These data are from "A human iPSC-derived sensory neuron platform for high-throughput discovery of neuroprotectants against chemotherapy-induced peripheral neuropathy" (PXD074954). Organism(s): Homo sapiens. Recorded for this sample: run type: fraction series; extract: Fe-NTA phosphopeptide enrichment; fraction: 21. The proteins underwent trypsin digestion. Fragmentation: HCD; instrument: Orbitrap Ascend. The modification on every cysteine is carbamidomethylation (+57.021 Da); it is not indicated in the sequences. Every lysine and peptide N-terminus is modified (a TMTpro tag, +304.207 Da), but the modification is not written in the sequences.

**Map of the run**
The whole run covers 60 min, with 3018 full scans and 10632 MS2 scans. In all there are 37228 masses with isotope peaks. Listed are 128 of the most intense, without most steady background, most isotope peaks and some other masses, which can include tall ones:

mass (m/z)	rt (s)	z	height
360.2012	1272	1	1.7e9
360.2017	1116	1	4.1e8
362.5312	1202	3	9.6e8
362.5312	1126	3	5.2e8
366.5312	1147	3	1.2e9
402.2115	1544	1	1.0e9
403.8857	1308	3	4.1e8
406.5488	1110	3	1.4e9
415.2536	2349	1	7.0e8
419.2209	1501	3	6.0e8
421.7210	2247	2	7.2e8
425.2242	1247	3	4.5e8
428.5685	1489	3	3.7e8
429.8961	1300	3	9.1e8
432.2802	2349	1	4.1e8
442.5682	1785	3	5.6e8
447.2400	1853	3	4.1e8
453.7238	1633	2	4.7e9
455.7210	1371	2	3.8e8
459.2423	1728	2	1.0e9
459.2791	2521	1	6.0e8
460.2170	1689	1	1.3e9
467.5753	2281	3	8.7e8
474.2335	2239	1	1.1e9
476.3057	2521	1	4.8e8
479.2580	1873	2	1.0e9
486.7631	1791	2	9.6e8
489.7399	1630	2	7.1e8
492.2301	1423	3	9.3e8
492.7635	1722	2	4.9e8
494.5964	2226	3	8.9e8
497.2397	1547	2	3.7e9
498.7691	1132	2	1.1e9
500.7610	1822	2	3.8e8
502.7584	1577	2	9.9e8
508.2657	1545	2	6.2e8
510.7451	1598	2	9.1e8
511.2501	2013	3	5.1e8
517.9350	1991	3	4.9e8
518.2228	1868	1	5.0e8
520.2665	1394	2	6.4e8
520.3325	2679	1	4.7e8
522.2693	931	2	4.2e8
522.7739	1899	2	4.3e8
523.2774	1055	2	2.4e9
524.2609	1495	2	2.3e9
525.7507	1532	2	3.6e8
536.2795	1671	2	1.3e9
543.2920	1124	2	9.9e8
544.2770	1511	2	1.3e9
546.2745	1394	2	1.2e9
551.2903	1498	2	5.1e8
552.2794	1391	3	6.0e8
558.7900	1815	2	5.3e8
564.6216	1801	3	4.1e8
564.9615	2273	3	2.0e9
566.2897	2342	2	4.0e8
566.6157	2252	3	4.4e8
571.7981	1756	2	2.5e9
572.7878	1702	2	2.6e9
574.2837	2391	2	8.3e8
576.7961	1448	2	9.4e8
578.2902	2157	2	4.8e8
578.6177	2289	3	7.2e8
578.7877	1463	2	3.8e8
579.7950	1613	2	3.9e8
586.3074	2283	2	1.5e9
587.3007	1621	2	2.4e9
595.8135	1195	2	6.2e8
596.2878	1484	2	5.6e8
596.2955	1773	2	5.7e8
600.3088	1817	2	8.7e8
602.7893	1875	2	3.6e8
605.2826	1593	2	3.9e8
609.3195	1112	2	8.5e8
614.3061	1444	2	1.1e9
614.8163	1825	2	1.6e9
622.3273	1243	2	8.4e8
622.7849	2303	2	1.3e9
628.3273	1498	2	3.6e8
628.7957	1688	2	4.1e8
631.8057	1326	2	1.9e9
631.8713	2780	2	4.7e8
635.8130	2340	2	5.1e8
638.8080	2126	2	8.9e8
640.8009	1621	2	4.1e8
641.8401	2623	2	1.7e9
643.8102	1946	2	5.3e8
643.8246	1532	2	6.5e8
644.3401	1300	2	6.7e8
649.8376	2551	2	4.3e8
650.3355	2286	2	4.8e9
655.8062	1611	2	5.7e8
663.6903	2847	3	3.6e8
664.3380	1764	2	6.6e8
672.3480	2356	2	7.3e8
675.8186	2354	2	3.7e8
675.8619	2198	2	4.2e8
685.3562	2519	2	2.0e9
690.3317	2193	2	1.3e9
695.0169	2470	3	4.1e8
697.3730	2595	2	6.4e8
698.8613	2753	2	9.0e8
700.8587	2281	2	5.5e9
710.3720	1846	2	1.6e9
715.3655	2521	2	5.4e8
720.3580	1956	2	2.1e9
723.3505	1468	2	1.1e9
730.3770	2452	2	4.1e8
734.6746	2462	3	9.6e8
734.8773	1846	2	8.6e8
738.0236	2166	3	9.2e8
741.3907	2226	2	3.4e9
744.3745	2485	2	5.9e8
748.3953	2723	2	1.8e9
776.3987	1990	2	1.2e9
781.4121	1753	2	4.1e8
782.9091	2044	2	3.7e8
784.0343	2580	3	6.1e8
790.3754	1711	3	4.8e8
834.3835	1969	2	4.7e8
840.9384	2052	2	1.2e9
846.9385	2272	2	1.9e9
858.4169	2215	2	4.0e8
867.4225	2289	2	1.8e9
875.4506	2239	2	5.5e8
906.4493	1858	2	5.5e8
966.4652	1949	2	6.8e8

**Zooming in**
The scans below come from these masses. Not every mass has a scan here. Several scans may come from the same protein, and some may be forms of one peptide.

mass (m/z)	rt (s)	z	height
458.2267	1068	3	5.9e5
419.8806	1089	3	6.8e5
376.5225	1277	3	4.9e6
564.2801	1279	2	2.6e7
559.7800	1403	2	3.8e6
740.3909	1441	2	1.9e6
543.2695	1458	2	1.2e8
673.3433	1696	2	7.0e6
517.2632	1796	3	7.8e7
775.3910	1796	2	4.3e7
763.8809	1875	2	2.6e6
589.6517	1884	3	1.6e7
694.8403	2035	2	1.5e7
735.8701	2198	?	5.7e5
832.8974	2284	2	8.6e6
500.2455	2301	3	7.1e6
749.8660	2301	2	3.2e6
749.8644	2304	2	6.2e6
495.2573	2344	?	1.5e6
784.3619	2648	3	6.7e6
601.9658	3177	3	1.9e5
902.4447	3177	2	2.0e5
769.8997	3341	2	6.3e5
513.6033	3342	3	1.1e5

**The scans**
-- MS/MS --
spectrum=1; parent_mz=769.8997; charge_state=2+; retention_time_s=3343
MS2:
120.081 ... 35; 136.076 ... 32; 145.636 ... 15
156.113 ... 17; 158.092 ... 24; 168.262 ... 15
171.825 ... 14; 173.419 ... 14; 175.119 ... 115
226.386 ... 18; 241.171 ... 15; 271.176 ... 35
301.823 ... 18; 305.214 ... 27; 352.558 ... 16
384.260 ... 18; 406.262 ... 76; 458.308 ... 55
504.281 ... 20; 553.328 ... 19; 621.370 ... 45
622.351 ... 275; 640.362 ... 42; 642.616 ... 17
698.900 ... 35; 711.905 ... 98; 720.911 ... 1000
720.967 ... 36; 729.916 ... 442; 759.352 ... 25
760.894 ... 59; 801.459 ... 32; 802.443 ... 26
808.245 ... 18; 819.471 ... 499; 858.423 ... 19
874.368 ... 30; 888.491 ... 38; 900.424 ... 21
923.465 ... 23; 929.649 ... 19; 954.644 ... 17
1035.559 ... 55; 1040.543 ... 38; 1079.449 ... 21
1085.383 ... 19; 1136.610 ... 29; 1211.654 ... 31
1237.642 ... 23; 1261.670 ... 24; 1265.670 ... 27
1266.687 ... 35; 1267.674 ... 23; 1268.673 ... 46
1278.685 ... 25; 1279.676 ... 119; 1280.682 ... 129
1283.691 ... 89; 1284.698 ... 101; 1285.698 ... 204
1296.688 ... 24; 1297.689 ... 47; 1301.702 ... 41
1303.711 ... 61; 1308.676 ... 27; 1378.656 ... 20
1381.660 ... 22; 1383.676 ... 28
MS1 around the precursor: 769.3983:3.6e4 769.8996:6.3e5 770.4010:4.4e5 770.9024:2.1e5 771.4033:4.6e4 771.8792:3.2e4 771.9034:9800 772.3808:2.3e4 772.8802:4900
Annotation: 175.119 y1, 458.308 y4, 621.370 y5, 819.471 y7, 406.262 b1, 553.328 b2, 158.092 y1-NH3, 271.176 y2-NH3, 384.260 y3-NH3, 801.459 y7-H2O, 802.443 y7-NH3, 888.491 y8-H3PO4, 1035.559 y9-H3PO4, 622.351 b3-H3PO4, 900.424 b5-H2O, 1040.543 b7-H3PO4, 720.911 prec-H3PO4++, 760.894 prec-H2O++, 120.081 F immonium, 136.076 Y immonium, 305.214 cleaved tag
Proposed sequence: TFS[Phospho]PTYGLLR
How sure: 99%
Alternatives: nothing close

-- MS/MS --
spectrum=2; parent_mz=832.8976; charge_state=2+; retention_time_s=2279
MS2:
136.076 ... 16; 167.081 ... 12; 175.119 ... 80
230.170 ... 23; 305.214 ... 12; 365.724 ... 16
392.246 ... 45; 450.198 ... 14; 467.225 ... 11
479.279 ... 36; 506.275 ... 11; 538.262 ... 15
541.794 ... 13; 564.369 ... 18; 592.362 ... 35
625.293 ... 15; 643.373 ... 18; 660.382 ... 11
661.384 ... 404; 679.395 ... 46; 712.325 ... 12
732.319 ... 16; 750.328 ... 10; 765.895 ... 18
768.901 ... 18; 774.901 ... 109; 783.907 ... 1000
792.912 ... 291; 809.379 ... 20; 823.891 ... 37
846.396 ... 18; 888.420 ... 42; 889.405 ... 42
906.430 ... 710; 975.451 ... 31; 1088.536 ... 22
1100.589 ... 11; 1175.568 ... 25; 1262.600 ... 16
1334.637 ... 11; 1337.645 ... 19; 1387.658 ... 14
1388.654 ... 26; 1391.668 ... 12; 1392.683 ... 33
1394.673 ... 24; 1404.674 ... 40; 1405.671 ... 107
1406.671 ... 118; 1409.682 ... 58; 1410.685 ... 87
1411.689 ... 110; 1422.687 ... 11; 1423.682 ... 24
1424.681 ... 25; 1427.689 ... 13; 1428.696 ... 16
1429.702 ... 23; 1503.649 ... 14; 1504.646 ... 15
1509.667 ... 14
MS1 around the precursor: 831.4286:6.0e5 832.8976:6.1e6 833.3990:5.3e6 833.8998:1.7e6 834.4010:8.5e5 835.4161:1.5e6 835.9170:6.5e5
Annotation: 175.119 y1, 467.225 y3, 538.262 y4, 625.293 y5, 712.325 y6, 809.379 y7, 906.430 y8, 392.246 b1, 479.279 b2, 592.362 b3, 450.198 y3-NH3, 888.420 y8-H2O, 889.405 y8-NH3, 975.451 y9-H3PO4, 1088.536 y10-H3PO4, 1175.568 y11-H3PO4, 661.384 b4-H3PO4, 1100.589 b9-H3PO4, 1392.683 b11-H3PO4, 564.369 a3, 783.907 prec-H3PO4++, 823.891 prec-H2O++, 136.076 Y immonium, 305.214 cleaved tag
Proposed sequence: SSLS[Phospho]PPSSAYER
How sure: 99%
Alternatives: nothing close

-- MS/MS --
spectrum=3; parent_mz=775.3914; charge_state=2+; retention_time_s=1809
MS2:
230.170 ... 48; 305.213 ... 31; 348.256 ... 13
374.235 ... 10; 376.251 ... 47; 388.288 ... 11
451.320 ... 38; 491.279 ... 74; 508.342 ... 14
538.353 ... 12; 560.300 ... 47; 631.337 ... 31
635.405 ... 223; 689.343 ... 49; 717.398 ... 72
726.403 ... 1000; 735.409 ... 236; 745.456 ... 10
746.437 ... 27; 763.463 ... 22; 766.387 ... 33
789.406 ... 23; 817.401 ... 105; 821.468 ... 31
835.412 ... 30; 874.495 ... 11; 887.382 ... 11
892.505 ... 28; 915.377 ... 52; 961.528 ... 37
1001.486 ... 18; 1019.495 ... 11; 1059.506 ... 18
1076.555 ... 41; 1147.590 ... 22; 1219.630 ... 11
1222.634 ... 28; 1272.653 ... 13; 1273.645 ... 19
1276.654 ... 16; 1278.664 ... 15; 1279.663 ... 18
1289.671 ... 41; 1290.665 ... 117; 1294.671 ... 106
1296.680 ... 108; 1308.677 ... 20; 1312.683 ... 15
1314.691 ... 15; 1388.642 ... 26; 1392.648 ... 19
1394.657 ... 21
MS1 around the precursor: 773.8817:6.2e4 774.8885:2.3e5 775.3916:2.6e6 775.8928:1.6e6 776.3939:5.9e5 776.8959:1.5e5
Annotation: 451.320 y1, 538.353 y2, 635.405 y3, 763.463 y4, 892.505 y5, 1059.506 y6, 376.251 b1, 491.279 b2, 915.377 b5, 745.456 y4-H2O, 746.437 y4-NH3, 874.495 y5-H2O, 961.528 y6-H3PO4, 1076.555 y7-H3PO4, 560.300 b3-H3PO4, 689.343 b4-H3PO4, 817.401 b5-H3PO4, 1001.486 b7-H3PO4, 348.256 a1, 887.382 a5, 726.403 prec-H3PO4++, 766.387 prec-H2O++, 305.213 cleaved tag
Proposed sequence: ADS[Phospho]EQPSK
How sure: 99%
Alternatives: nothing close

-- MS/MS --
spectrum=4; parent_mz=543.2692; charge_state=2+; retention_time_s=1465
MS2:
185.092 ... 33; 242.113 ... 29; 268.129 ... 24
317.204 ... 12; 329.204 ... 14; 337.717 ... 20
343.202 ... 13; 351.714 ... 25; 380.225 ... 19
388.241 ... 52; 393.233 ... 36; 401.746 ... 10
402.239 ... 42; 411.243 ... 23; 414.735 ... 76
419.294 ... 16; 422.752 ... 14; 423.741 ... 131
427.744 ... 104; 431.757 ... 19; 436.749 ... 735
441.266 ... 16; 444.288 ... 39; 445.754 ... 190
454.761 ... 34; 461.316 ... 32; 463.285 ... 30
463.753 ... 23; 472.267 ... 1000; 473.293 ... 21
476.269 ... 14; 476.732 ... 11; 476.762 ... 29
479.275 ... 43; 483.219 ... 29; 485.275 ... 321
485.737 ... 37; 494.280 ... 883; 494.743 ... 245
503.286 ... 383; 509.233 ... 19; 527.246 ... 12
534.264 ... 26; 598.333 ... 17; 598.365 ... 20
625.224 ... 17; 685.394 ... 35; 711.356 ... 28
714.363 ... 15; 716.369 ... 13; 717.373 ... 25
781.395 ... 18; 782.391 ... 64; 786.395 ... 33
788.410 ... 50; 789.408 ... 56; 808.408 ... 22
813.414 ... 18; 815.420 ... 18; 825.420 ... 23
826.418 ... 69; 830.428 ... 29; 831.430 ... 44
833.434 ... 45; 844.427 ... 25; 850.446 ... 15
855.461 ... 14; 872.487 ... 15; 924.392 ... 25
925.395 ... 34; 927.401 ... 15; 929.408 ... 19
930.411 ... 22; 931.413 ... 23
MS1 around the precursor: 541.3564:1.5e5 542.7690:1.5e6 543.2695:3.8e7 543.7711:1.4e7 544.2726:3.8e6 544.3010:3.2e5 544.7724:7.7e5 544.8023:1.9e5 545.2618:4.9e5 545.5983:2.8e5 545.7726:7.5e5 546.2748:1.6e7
Annotation: 625.224 y6, 461.316 b1, 351.714 b4++, 402.239 b5++, 485.737 b6++, 185.092 y2-H3PO4, 527.246 y6-H3PO4, 598.365 b3-NH3, 685.394 b4-NH3, 343.202 b4-NH3++, 393.233 b5-H2O++, 872.487 b6-H3PO4, 436.749 b6-H3PO4++, 476.732 b6-H2O++, 494.280 prec-H3PO4++, 534.264 prec-H2O++, 242.113 int(PGS)
Proposed sequence: RPGSTS[Phospho]P
How sure: 90%
Alternatives: RPGST[Phospho]SP, probability 5%

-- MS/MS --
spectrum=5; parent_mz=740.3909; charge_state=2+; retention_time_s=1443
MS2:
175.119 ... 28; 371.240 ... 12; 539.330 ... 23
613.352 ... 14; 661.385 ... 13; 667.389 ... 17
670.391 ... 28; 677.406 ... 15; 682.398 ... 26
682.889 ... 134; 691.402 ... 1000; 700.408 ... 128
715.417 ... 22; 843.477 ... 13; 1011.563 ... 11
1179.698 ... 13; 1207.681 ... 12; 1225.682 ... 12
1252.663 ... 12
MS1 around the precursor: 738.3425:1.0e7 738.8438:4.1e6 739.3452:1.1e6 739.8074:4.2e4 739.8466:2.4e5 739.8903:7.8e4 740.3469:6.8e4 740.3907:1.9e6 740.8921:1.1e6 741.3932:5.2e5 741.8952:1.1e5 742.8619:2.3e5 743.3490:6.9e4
Annotation: 175.119 y1, 371.240 y3, 539.330 y5, 667.389 y6, 715.417 b4-H3PO4, 843.477 b5-H3PO4, 1011.563 b7-H3PO4, 1207.681 b9-H3PO4, 691.402 prec-H3PO4++
Proposed sequence: RQGS[Phospho]QPAPVR
How sure: 90%
Alternatives: nothing close

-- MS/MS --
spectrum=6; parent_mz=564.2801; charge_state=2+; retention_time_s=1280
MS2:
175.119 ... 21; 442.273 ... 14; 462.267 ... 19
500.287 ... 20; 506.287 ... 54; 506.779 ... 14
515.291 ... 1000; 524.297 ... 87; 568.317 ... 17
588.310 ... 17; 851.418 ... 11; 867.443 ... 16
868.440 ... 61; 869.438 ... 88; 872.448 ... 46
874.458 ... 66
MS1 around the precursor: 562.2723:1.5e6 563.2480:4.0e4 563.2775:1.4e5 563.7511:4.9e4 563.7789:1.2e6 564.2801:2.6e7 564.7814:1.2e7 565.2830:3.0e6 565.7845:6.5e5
Annotation: 175.119 y1, 462.267 y4, 442.273 b1, 588.310 y6-H3PO4, 568.317 b3-H3PO4, 515.291 prec-H3PO4++
Proposed sequence: HGS[Phospho]LSSR
How sure: 95%
Alternatives: nothing close

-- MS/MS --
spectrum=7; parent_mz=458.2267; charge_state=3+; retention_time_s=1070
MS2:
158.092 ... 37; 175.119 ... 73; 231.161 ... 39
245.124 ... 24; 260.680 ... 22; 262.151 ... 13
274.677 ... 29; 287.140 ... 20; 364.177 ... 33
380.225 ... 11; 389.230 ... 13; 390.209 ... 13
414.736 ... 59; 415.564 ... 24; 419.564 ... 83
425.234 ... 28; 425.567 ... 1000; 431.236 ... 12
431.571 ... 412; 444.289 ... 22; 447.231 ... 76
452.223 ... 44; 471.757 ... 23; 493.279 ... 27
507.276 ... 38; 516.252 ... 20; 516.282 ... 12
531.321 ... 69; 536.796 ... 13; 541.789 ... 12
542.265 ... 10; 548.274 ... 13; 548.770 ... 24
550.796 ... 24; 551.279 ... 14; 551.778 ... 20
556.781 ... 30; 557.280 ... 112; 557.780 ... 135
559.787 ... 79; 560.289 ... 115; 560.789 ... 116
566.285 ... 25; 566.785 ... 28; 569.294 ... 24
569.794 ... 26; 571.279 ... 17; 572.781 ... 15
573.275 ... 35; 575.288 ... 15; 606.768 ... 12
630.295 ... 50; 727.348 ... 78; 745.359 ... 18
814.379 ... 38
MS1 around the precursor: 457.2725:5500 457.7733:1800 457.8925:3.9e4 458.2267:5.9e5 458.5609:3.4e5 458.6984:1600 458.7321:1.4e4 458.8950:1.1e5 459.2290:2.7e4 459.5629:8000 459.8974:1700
Annotation: 175.119 y1, 262.151 y2, 390.209 y4, 447.231 y5, 231.161 b1++, 274.677 b2++, 380.225 b5++, 158.092 y1-NH3, 245.124 y2-NH3, 516.252 y6-H3PO4, 573.275 y7-H3PO4, 287.140 y7-H3PO4++, 630.295 y8-H3PO4, 727.348 y9-H3PO4, 364.177 y9-H3PO4++, 814.379 y10-H3PO4, 531.321 b2-NH3, 414.736 b6-H3PO4++, 471.757 b8-H3PO4++, 507.276 b9-H3PO4++, 550.796 b10-H3PO4++, 425.567 prec-H3PO4+++, 452.223 prec-H2O+++
Proposed sequence: RSPGGS[Phospho]GGASR
How sure: 99%
Alternatives: nothing close

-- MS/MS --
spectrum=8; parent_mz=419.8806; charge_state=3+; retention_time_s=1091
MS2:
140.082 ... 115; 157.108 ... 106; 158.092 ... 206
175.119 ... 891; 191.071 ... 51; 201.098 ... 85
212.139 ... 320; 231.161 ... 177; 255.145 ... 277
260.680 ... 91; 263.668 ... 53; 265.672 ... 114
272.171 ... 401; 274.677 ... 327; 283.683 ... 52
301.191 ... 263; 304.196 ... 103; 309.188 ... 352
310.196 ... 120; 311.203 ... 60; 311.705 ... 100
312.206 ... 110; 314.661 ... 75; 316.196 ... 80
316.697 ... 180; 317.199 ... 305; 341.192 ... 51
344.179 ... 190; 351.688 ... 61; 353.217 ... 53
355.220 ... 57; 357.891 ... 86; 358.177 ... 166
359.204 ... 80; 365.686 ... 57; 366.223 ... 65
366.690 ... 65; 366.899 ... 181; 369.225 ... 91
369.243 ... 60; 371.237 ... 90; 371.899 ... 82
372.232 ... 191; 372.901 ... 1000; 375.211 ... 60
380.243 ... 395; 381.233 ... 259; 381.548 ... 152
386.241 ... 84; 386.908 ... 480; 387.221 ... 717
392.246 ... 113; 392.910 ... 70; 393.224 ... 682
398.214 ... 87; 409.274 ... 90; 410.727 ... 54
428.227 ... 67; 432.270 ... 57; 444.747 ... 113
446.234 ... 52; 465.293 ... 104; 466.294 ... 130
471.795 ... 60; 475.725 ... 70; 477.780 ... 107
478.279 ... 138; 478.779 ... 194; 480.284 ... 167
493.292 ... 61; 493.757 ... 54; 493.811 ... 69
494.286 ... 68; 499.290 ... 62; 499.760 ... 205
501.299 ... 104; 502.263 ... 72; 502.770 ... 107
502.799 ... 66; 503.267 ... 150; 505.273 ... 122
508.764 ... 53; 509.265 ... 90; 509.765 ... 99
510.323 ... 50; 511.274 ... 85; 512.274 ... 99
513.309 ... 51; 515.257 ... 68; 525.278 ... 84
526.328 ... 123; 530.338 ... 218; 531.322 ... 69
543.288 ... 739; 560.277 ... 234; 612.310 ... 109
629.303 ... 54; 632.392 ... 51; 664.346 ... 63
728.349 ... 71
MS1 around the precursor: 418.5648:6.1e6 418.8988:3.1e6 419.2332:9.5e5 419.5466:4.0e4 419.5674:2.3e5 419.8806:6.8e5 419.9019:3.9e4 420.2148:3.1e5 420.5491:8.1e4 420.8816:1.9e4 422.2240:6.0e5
Annotation: 175.119 y1, 272.171 y2, 359.204 y3, 446.234 y4, 543.288 y5, 392.246 b1, 274.677 b2++, 358.177 b3++, 157.108 y1-H2O, 158.092 y1-NH3, 255.145 y2-NH3, 341.192 y3-H2O, 428.227 y4-H2O, 525.278 y5-H2O, 612.310 y6-H3PO4, 530.338 b2-H2O, 531.322 b2-NH3, 265.672 b2-H2O++, 309.188 b3-H3PO4++, 444.747 b6-H3PO4++, 387.221 prec-H3PO4+++
Proposed sequence: SRS[Phospho]PSSPR
How sure: 99%
Alternatives: nothing close

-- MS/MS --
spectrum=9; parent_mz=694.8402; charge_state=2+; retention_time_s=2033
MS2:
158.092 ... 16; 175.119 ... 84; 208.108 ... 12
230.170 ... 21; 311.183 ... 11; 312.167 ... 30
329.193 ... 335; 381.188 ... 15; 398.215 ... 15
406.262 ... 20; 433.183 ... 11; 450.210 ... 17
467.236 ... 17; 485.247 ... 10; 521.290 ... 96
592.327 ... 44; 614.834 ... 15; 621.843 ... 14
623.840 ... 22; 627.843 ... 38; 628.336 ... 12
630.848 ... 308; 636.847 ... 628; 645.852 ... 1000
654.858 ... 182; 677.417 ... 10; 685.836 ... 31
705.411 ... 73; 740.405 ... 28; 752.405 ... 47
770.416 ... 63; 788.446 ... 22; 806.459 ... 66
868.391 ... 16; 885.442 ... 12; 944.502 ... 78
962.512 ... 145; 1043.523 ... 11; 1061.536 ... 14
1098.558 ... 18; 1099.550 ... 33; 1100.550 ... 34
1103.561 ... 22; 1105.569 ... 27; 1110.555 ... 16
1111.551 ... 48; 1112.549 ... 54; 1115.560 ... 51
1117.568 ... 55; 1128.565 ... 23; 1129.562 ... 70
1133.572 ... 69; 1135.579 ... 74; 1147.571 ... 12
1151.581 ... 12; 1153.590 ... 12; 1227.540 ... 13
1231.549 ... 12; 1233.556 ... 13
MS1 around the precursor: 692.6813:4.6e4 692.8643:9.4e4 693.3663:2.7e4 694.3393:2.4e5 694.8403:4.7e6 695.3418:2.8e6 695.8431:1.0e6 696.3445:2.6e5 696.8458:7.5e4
Annotation: 175.119 y1, 329.193 y3, 868.391 y8, 406.262 b1, 521.290 b2, 592.327 b3, 705.411 b4, 806.459 b5, 158.092 y1-NH3, 311.183 y3-H2O, 312.167 y3-NH3, 398.215 y4-H3PO4, 485.247 y5-H3PO4, 770.416 y8-H3PO4, 885.442 y9-H3PO4, 788.446 b5-H2O, 962.512 b7-H3PO4, 677.417 a4, 645.852 prec-H3PO4++, 685.836 prec-H2O++
Proposed sequence: TDALTSS[Phospho]PGR
How sure: 98%
Alternatives: nothing close

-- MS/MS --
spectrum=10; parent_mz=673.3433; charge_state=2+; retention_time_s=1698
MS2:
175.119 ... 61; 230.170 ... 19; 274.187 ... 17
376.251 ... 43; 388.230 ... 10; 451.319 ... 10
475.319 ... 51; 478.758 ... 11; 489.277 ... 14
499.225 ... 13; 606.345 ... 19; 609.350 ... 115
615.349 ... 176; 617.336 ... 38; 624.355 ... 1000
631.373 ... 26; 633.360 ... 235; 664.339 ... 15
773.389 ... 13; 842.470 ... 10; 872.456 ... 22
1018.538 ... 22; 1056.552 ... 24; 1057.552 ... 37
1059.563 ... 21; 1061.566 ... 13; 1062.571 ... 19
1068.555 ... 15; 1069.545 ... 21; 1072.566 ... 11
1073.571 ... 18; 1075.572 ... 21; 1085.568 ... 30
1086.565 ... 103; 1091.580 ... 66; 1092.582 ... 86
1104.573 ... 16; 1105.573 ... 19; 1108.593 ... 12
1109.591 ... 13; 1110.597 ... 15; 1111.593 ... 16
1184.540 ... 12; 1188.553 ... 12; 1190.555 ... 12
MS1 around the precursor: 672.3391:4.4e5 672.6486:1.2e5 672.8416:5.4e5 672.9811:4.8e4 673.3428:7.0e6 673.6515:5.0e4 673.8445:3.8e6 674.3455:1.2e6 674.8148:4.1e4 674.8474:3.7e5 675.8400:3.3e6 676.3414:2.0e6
Annotation: 175.119 y1, 274.187 y2, 388.230 y3, 489.277 y4, 617.336 y5, 376.251 b1, 475.319 b2, 773.389 y7-H3PO4, 872.456 y8-H3PO4, 631.373 b4-H3PO4, 624.355 prec-H3PO4++, 664.339 prec-H2O++
Proposed sequence: AVSS[Phospho]QTNVR
How sure: 50%
Alternatives: AVS[Phospho]SQTNVR, probability 45%

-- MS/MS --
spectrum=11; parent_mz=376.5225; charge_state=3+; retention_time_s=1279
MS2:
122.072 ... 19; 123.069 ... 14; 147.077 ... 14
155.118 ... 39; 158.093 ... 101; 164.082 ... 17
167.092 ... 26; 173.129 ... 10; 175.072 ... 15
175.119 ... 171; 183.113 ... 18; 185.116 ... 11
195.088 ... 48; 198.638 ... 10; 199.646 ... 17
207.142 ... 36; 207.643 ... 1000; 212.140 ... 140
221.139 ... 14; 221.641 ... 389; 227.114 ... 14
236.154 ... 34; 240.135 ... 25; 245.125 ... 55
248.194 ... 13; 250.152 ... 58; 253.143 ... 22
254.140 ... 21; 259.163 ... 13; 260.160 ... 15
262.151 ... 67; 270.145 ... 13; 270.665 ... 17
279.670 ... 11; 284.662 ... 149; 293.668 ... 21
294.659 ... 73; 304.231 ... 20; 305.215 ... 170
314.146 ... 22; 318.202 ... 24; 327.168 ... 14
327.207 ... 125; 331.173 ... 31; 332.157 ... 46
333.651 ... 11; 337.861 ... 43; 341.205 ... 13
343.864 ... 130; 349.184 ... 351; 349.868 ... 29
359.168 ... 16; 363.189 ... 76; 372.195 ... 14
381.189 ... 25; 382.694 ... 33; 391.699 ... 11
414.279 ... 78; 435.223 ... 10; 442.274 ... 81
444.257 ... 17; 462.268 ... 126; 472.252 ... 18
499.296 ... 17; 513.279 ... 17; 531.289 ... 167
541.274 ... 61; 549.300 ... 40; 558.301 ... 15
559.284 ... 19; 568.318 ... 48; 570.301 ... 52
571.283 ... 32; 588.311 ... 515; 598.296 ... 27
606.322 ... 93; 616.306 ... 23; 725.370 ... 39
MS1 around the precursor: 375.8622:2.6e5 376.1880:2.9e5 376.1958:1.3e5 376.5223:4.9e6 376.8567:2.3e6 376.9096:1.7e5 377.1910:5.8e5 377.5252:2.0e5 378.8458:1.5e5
The same neutral mass as scan 6, at another charge and at about the same time. The peaks in common include scan 6's b1, y1 and y4.
Annotation: 175.119 y1, 262.151 y2, 349.184 y3, 462.268 y4, 442.274 b1, 221.641 b1++, 499.296 b2, 250.152 b2++, 333.651 b3++, 158.093 y1-NH3, 245.125 y2-NH3, 331.173 y3-H2O, 332.157 y3-NH3, 444.257 y4-H2O, 531.289 y5-H3PO4, 588.311 y6-H3PO4, 294.659 y6-H3PO4++, 568.318 b3-H3PO4, 284.662 b3-H3PO4++, 341.205 b4-H3PO4++, 381.189 b4-H2O++, 414.279 a1, 343.864 prec-H3PO4+++, 147.077 int(SS-CO), 175.072 int(SS), 305.215 cleaved tag
Proposed sequence: HGS[Phospho]LSSR
How sure: 99%
Alternatives: nothing close

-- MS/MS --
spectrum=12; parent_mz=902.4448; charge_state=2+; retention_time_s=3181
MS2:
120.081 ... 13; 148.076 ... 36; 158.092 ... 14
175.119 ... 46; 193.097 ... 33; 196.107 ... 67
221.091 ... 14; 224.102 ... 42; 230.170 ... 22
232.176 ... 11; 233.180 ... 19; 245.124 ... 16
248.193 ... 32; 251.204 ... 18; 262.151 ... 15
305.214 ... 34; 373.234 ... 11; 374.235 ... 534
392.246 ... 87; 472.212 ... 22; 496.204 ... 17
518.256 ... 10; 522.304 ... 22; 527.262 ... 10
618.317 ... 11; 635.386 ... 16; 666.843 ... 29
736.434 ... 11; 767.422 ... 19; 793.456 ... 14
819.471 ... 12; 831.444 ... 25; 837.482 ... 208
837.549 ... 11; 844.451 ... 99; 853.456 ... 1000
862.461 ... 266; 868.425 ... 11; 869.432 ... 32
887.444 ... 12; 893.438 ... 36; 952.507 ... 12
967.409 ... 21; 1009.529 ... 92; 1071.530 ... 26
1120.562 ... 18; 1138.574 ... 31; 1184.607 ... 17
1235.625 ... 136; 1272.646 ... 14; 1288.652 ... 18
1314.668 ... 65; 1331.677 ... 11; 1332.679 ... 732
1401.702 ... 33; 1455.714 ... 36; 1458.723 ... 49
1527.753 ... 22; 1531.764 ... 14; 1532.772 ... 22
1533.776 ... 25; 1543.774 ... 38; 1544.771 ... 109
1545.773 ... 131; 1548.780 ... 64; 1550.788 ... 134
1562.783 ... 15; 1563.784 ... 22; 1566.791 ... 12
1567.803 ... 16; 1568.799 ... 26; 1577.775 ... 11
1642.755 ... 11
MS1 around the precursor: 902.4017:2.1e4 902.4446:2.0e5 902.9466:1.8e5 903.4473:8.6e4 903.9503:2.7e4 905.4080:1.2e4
Annotation: 175.119 y1, 262.151 y2, 522.304 y4, 635.386 y5, 736.434 y6, 837.482 y7, 952.507 y8, 1009.529 y9, 1138.574 y10, 1235.625 y11, 618.317 y11++, 1332.679 y12, 666.843 y12++, 472.212 b1, 967.409 b6, 158.092 y1-NH3, 245.124 y2-NH3, 819.471 y7-H2O, 1120.562 y10-H2O, 1314.668 y12-H2O, 869.432 b6-H3PO4, 1071.530 b8-H3PO4, 1184.607 b9-H3PO4, 1331.677 b10-H3PO4, 853.456 prec-H3PO4++, 893.438 prec-H2O++, 496.204 int(PPEGD), 120.081 F immonium, 305.214 cleaved tag
Proposed sequence: S[Phospho]PPEGDTTLFLSR
How sure: 99%
Alternatives: nothing close

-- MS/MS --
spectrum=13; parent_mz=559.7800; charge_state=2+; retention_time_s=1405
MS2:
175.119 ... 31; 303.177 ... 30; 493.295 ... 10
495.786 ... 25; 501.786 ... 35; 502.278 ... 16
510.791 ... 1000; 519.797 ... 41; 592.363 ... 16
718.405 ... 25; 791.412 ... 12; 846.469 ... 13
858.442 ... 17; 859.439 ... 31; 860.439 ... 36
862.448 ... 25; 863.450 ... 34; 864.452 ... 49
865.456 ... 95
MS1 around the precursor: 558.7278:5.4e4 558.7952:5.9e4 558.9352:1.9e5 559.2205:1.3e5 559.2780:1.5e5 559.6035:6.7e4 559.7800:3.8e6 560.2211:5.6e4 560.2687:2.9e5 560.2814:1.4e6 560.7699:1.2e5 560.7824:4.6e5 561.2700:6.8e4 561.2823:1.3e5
Annotation: 175.119 y1, 303.177 y2, 493.295 b2, 592.363 b3, 718.405 b5-H3PO4, 846.469 b6-H3PO4, 510.791 prec-H3PO4++
Proposed sequence: TSVGS[Phospho]QR
How sure: 98%
Alternatives: nothing close

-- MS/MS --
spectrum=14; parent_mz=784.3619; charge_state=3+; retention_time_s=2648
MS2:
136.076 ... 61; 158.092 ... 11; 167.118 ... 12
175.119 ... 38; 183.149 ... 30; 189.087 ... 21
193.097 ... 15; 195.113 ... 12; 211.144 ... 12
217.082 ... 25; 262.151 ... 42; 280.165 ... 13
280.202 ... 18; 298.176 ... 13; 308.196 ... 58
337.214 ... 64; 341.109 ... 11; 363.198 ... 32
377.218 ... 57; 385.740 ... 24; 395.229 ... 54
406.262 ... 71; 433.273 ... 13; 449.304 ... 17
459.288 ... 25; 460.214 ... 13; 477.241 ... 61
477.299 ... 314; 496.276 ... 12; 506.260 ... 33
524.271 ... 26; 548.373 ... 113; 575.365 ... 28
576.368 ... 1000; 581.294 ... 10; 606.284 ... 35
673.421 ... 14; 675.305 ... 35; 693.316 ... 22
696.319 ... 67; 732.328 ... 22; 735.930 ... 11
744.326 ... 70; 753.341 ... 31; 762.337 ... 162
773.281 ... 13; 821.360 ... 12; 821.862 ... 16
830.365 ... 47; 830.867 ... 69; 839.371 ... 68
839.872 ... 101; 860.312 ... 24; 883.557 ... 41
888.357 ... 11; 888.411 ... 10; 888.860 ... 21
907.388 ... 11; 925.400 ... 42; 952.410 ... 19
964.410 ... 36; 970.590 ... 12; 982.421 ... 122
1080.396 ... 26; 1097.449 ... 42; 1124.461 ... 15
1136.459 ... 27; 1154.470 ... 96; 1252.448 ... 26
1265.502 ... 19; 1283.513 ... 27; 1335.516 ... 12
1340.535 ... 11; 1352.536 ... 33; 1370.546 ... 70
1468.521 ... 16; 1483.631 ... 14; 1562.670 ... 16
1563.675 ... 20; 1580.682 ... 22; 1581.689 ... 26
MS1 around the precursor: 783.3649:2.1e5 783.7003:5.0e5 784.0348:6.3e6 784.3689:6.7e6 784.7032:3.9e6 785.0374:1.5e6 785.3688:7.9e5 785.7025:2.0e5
Annotation: 175.119 y1, 262.151 y2, 363.198 y3, 477.241 y4, 606.284 y5, 773.281 y6, 860.312 y7, 1080.396 y9, 1252.448 y11, 1468.521 y13, 888.357 y16++, 406.262 b1, 477.299 b2, 576.368 b3, 673.421 b4, 883.557 b6, 970.590 b7, 158.092 y1-NH3, 460.214 y4-NH3, 675.305 y6-H3PO4, 762.337 y7-H3PO4, 925.400 y8-H3PO4, 982.421 y9-H3PO4, 1097.449 y10-H3PO4, 1154.470 y11-H3PO4, 1283.513 y12-H3PO4, 1370.546 y13-H3PO4, 1483.631 y14-H3PO4, 1580.682 y15-H3PO4, 839.371 y16-H3PO4++, 964.410 y18-H2O++, 459.288 b2-H2O, 449.304 a2, 548.373 a3, 167.118 int(PP-CO), 183.149 int(PL-CO), 189.087 int(TS), 195.113 int(PP), 211.144 int(PL), 217.082 int(SE), 280.165 int(PLS-H2O), 298.176 int(PLS), 308.196 int(PPL), 395.229 int(PPLS), 524.271 int(PPLSE), 581.294 int(PPLSEG), 136.076 Y immonium, 839.872 y16-H3PO4++ isotope, 888.860 y16++ isotope, 1581.689 y15-H3PO4 isotope
Proposed sequence: TAVPPLSEGDGYSS[Phospho]ENTSR
How sure: 55%
Alternatives: TAVPPLSEGDGYS[Phospho]SENTSR, probability 40%

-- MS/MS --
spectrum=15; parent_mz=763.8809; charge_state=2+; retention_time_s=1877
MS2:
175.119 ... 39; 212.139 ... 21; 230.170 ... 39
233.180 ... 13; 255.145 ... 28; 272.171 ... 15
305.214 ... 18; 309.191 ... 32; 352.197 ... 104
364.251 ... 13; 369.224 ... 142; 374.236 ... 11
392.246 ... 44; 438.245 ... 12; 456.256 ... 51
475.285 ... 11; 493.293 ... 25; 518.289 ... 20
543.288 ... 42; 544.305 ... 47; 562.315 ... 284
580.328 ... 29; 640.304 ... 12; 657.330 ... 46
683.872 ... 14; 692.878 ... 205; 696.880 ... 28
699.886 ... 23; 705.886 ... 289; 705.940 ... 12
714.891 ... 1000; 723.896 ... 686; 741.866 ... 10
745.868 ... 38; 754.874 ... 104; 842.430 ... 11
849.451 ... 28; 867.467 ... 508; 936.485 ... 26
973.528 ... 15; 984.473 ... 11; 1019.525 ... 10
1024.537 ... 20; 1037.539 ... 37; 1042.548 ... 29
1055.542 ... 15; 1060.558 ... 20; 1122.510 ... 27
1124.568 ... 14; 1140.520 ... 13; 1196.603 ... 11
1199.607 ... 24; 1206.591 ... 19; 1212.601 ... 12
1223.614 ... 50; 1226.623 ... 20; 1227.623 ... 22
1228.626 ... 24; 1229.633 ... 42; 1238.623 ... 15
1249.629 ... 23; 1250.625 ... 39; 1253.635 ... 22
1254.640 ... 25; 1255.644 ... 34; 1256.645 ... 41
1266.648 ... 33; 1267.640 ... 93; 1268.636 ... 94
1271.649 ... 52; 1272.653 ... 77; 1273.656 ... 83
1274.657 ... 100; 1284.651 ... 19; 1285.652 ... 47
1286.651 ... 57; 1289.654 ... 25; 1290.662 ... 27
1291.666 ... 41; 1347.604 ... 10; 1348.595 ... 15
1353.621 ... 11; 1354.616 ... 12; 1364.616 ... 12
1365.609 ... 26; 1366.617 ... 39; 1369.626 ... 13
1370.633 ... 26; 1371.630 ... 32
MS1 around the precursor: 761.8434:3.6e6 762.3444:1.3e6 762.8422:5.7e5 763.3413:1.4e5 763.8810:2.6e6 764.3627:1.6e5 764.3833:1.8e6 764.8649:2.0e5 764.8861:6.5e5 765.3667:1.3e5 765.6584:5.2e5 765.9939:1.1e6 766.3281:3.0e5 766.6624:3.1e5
Annotation: 175.119 y1, 272.171 y2, 369.224 y3, 456.256 y4, 543.288 y5, 657.330 y6, 867.467 y8, 392.246 b1, 493.293 b2, 984.473 b6, 255.145 y2-NH3, 352.197 y3-NH3, 438.245 y4-H2O, 640.304 y6-NH3, 849.451 y8-H2O, 936.485 y9-H3PO4, 1037.539 y10-H3PO4, 475.285 b2-H2O, 562.315 b3-H3PO4, 973.528 b7-H3PO4, 1060.558 b8-H3PO4, 1140.520 b8-H2O, 364.251 a1, 714.891 prec-H3PO4++, 754.874 prec-H2O++, 305.214 cleaved tag
Proposed sequence: STS[Phospho]PINSSPPR
How sure: 99%
Alternatives: nothing close

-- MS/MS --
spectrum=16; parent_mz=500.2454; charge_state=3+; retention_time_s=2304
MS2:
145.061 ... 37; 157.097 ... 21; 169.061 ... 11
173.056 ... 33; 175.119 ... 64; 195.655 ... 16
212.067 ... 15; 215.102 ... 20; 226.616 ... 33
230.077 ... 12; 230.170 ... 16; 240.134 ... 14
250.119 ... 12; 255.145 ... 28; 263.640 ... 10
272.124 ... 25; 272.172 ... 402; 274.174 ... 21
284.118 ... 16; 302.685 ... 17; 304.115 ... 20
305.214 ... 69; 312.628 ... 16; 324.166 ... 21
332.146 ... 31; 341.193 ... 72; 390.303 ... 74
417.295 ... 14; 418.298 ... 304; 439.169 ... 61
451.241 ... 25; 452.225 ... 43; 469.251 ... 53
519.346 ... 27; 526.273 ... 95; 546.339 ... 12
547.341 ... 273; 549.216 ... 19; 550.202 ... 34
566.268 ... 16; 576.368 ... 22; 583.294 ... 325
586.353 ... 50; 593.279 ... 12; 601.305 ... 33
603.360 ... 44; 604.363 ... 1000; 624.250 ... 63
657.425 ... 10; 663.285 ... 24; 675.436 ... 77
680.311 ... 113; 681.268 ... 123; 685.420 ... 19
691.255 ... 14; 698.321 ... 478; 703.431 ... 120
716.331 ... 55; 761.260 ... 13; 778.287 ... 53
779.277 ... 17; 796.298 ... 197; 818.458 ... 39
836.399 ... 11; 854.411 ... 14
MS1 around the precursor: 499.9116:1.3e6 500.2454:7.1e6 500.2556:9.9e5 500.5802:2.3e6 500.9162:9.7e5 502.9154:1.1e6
Annotation: 175.119 y1, 272.172 y2, 439.169 y3, 284.118 y4++, 624.250 y5, 312.628 y5++, 681.268 y6, 796.298 y7, 418.298 b1, 547.341 b2, 604.363 b3, 703.431 b4, 818.458 b5, 255.145 y2-NH3, 341.193 y3-H3PO4, 469.251 y4-H3PO4, 549.216 y4-H2O, 550.202 y4-NH3, 526.273 y5-H3PO4, 263.640 y5-H3PO4++, 304.115 y5-NH3++, 583.294 y6-H3PO4, 698.321 y7-H3PO4, 778.287 y7-H2O, 779.277 y7-NH3, 854.411 y9-H3PO4, 586.353 b3-H2O, 685.420 b4-H2O, 390.303 a1, 519.346 a2, 576.368 a3, 675.436 a4, 145.061 int(DG-CO), 157.097 int(GV), 173.056 int(DG), 215.102 int(VD), 230.077 int(DGG), 272.124 int(GVD), 305.214 cleaved tag
Proposed sequence: LEGVDGGQS[Phospho]PR
How sure: 99%
Alternatives: nothing close

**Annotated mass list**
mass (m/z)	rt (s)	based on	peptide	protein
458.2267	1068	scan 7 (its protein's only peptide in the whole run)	RSPGGS[Phospho]GGASR	ERMP1 (rests on one peptide)
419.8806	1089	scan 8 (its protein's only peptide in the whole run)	SRS[Phospho]PSSPR	MAP3K6 (rests on one peptide)
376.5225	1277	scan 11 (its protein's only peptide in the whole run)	HGS[Phospho]LSSR	RAPH1 (rests on one peptide)
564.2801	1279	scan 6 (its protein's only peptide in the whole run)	HGS[Phospho]LSSR	RAPH1 (rests on one peptide)
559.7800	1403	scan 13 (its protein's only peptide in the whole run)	TSVGS[Phospho]QR	JPH2 (rests on one peptide)
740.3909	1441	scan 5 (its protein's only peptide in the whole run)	RQGS[Phospho]QPAPVR	MINDY4 (rests on one peptide)
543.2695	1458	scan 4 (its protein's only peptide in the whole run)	RPGSTS[Phospho]P (site uncertain)	TENM2 (or a close relative) (rests on one peptide)
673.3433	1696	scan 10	AVSS[Phospho]QTNVR (site uncertain)	SYNM
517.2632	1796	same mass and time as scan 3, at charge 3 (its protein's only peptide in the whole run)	ADS[Phospho]EQPSK	SAMHD1 (rests on one peptide)
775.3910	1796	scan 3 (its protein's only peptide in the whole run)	ADS[Phospho]EQPSK	SAMHD1 (rests on one peptide)
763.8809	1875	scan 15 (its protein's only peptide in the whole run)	STS[Phospho]PINSSPPR	REV3L (rests on one peptide)
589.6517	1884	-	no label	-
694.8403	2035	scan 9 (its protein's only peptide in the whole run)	TDALTSS[Phospho]PGR	MCM2 (rests on one peptide)
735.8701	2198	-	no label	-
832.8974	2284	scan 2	SSLS[Phospho]PPSSAYER	SETD2
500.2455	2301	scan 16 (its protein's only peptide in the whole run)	LEGVDGGQS[Phospho]PR	EEF2K (rests on one peptide)
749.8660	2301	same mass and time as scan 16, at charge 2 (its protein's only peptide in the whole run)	LEGVDGGQS[Phospho]PR	EEF2K (rests on one peptide)
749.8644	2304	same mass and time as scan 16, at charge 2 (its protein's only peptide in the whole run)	LEGVDGGQS[Phospho]PR	EEF2K (rests on one peptide)
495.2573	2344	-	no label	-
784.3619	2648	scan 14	TAVPPLSEGDGYSS[Phospho]ENTSR (site uncertain)	SETD2
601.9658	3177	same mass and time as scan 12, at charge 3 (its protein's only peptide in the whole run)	S[Phospho]PPEGDTTLFLSR	DIDO1 (rests on one peptide)
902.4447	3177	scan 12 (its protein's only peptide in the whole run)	S[Phospho]PPEGDTTLFLSR	DIDO1 (rests on one peptide)
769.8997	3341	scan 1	TFS[Phospho]PTYGLLR	SYNM
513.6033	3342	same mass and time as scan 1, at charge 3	TFS[Phospho]PTYGLLR	SYNM

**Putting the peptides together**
- Scans 1 and 10: 2 peptides of Synemin (SYNM, O15061). These scans cover residues 418-436 of its 1565 residues.
- Scans 2 and 14: 2 peptides of Histone-lysine N-methyltransferase SETD2 (SETD2, Q9BYW2). These scans cover residues 1832-1850 and 2079-2090 of its 2564 residues.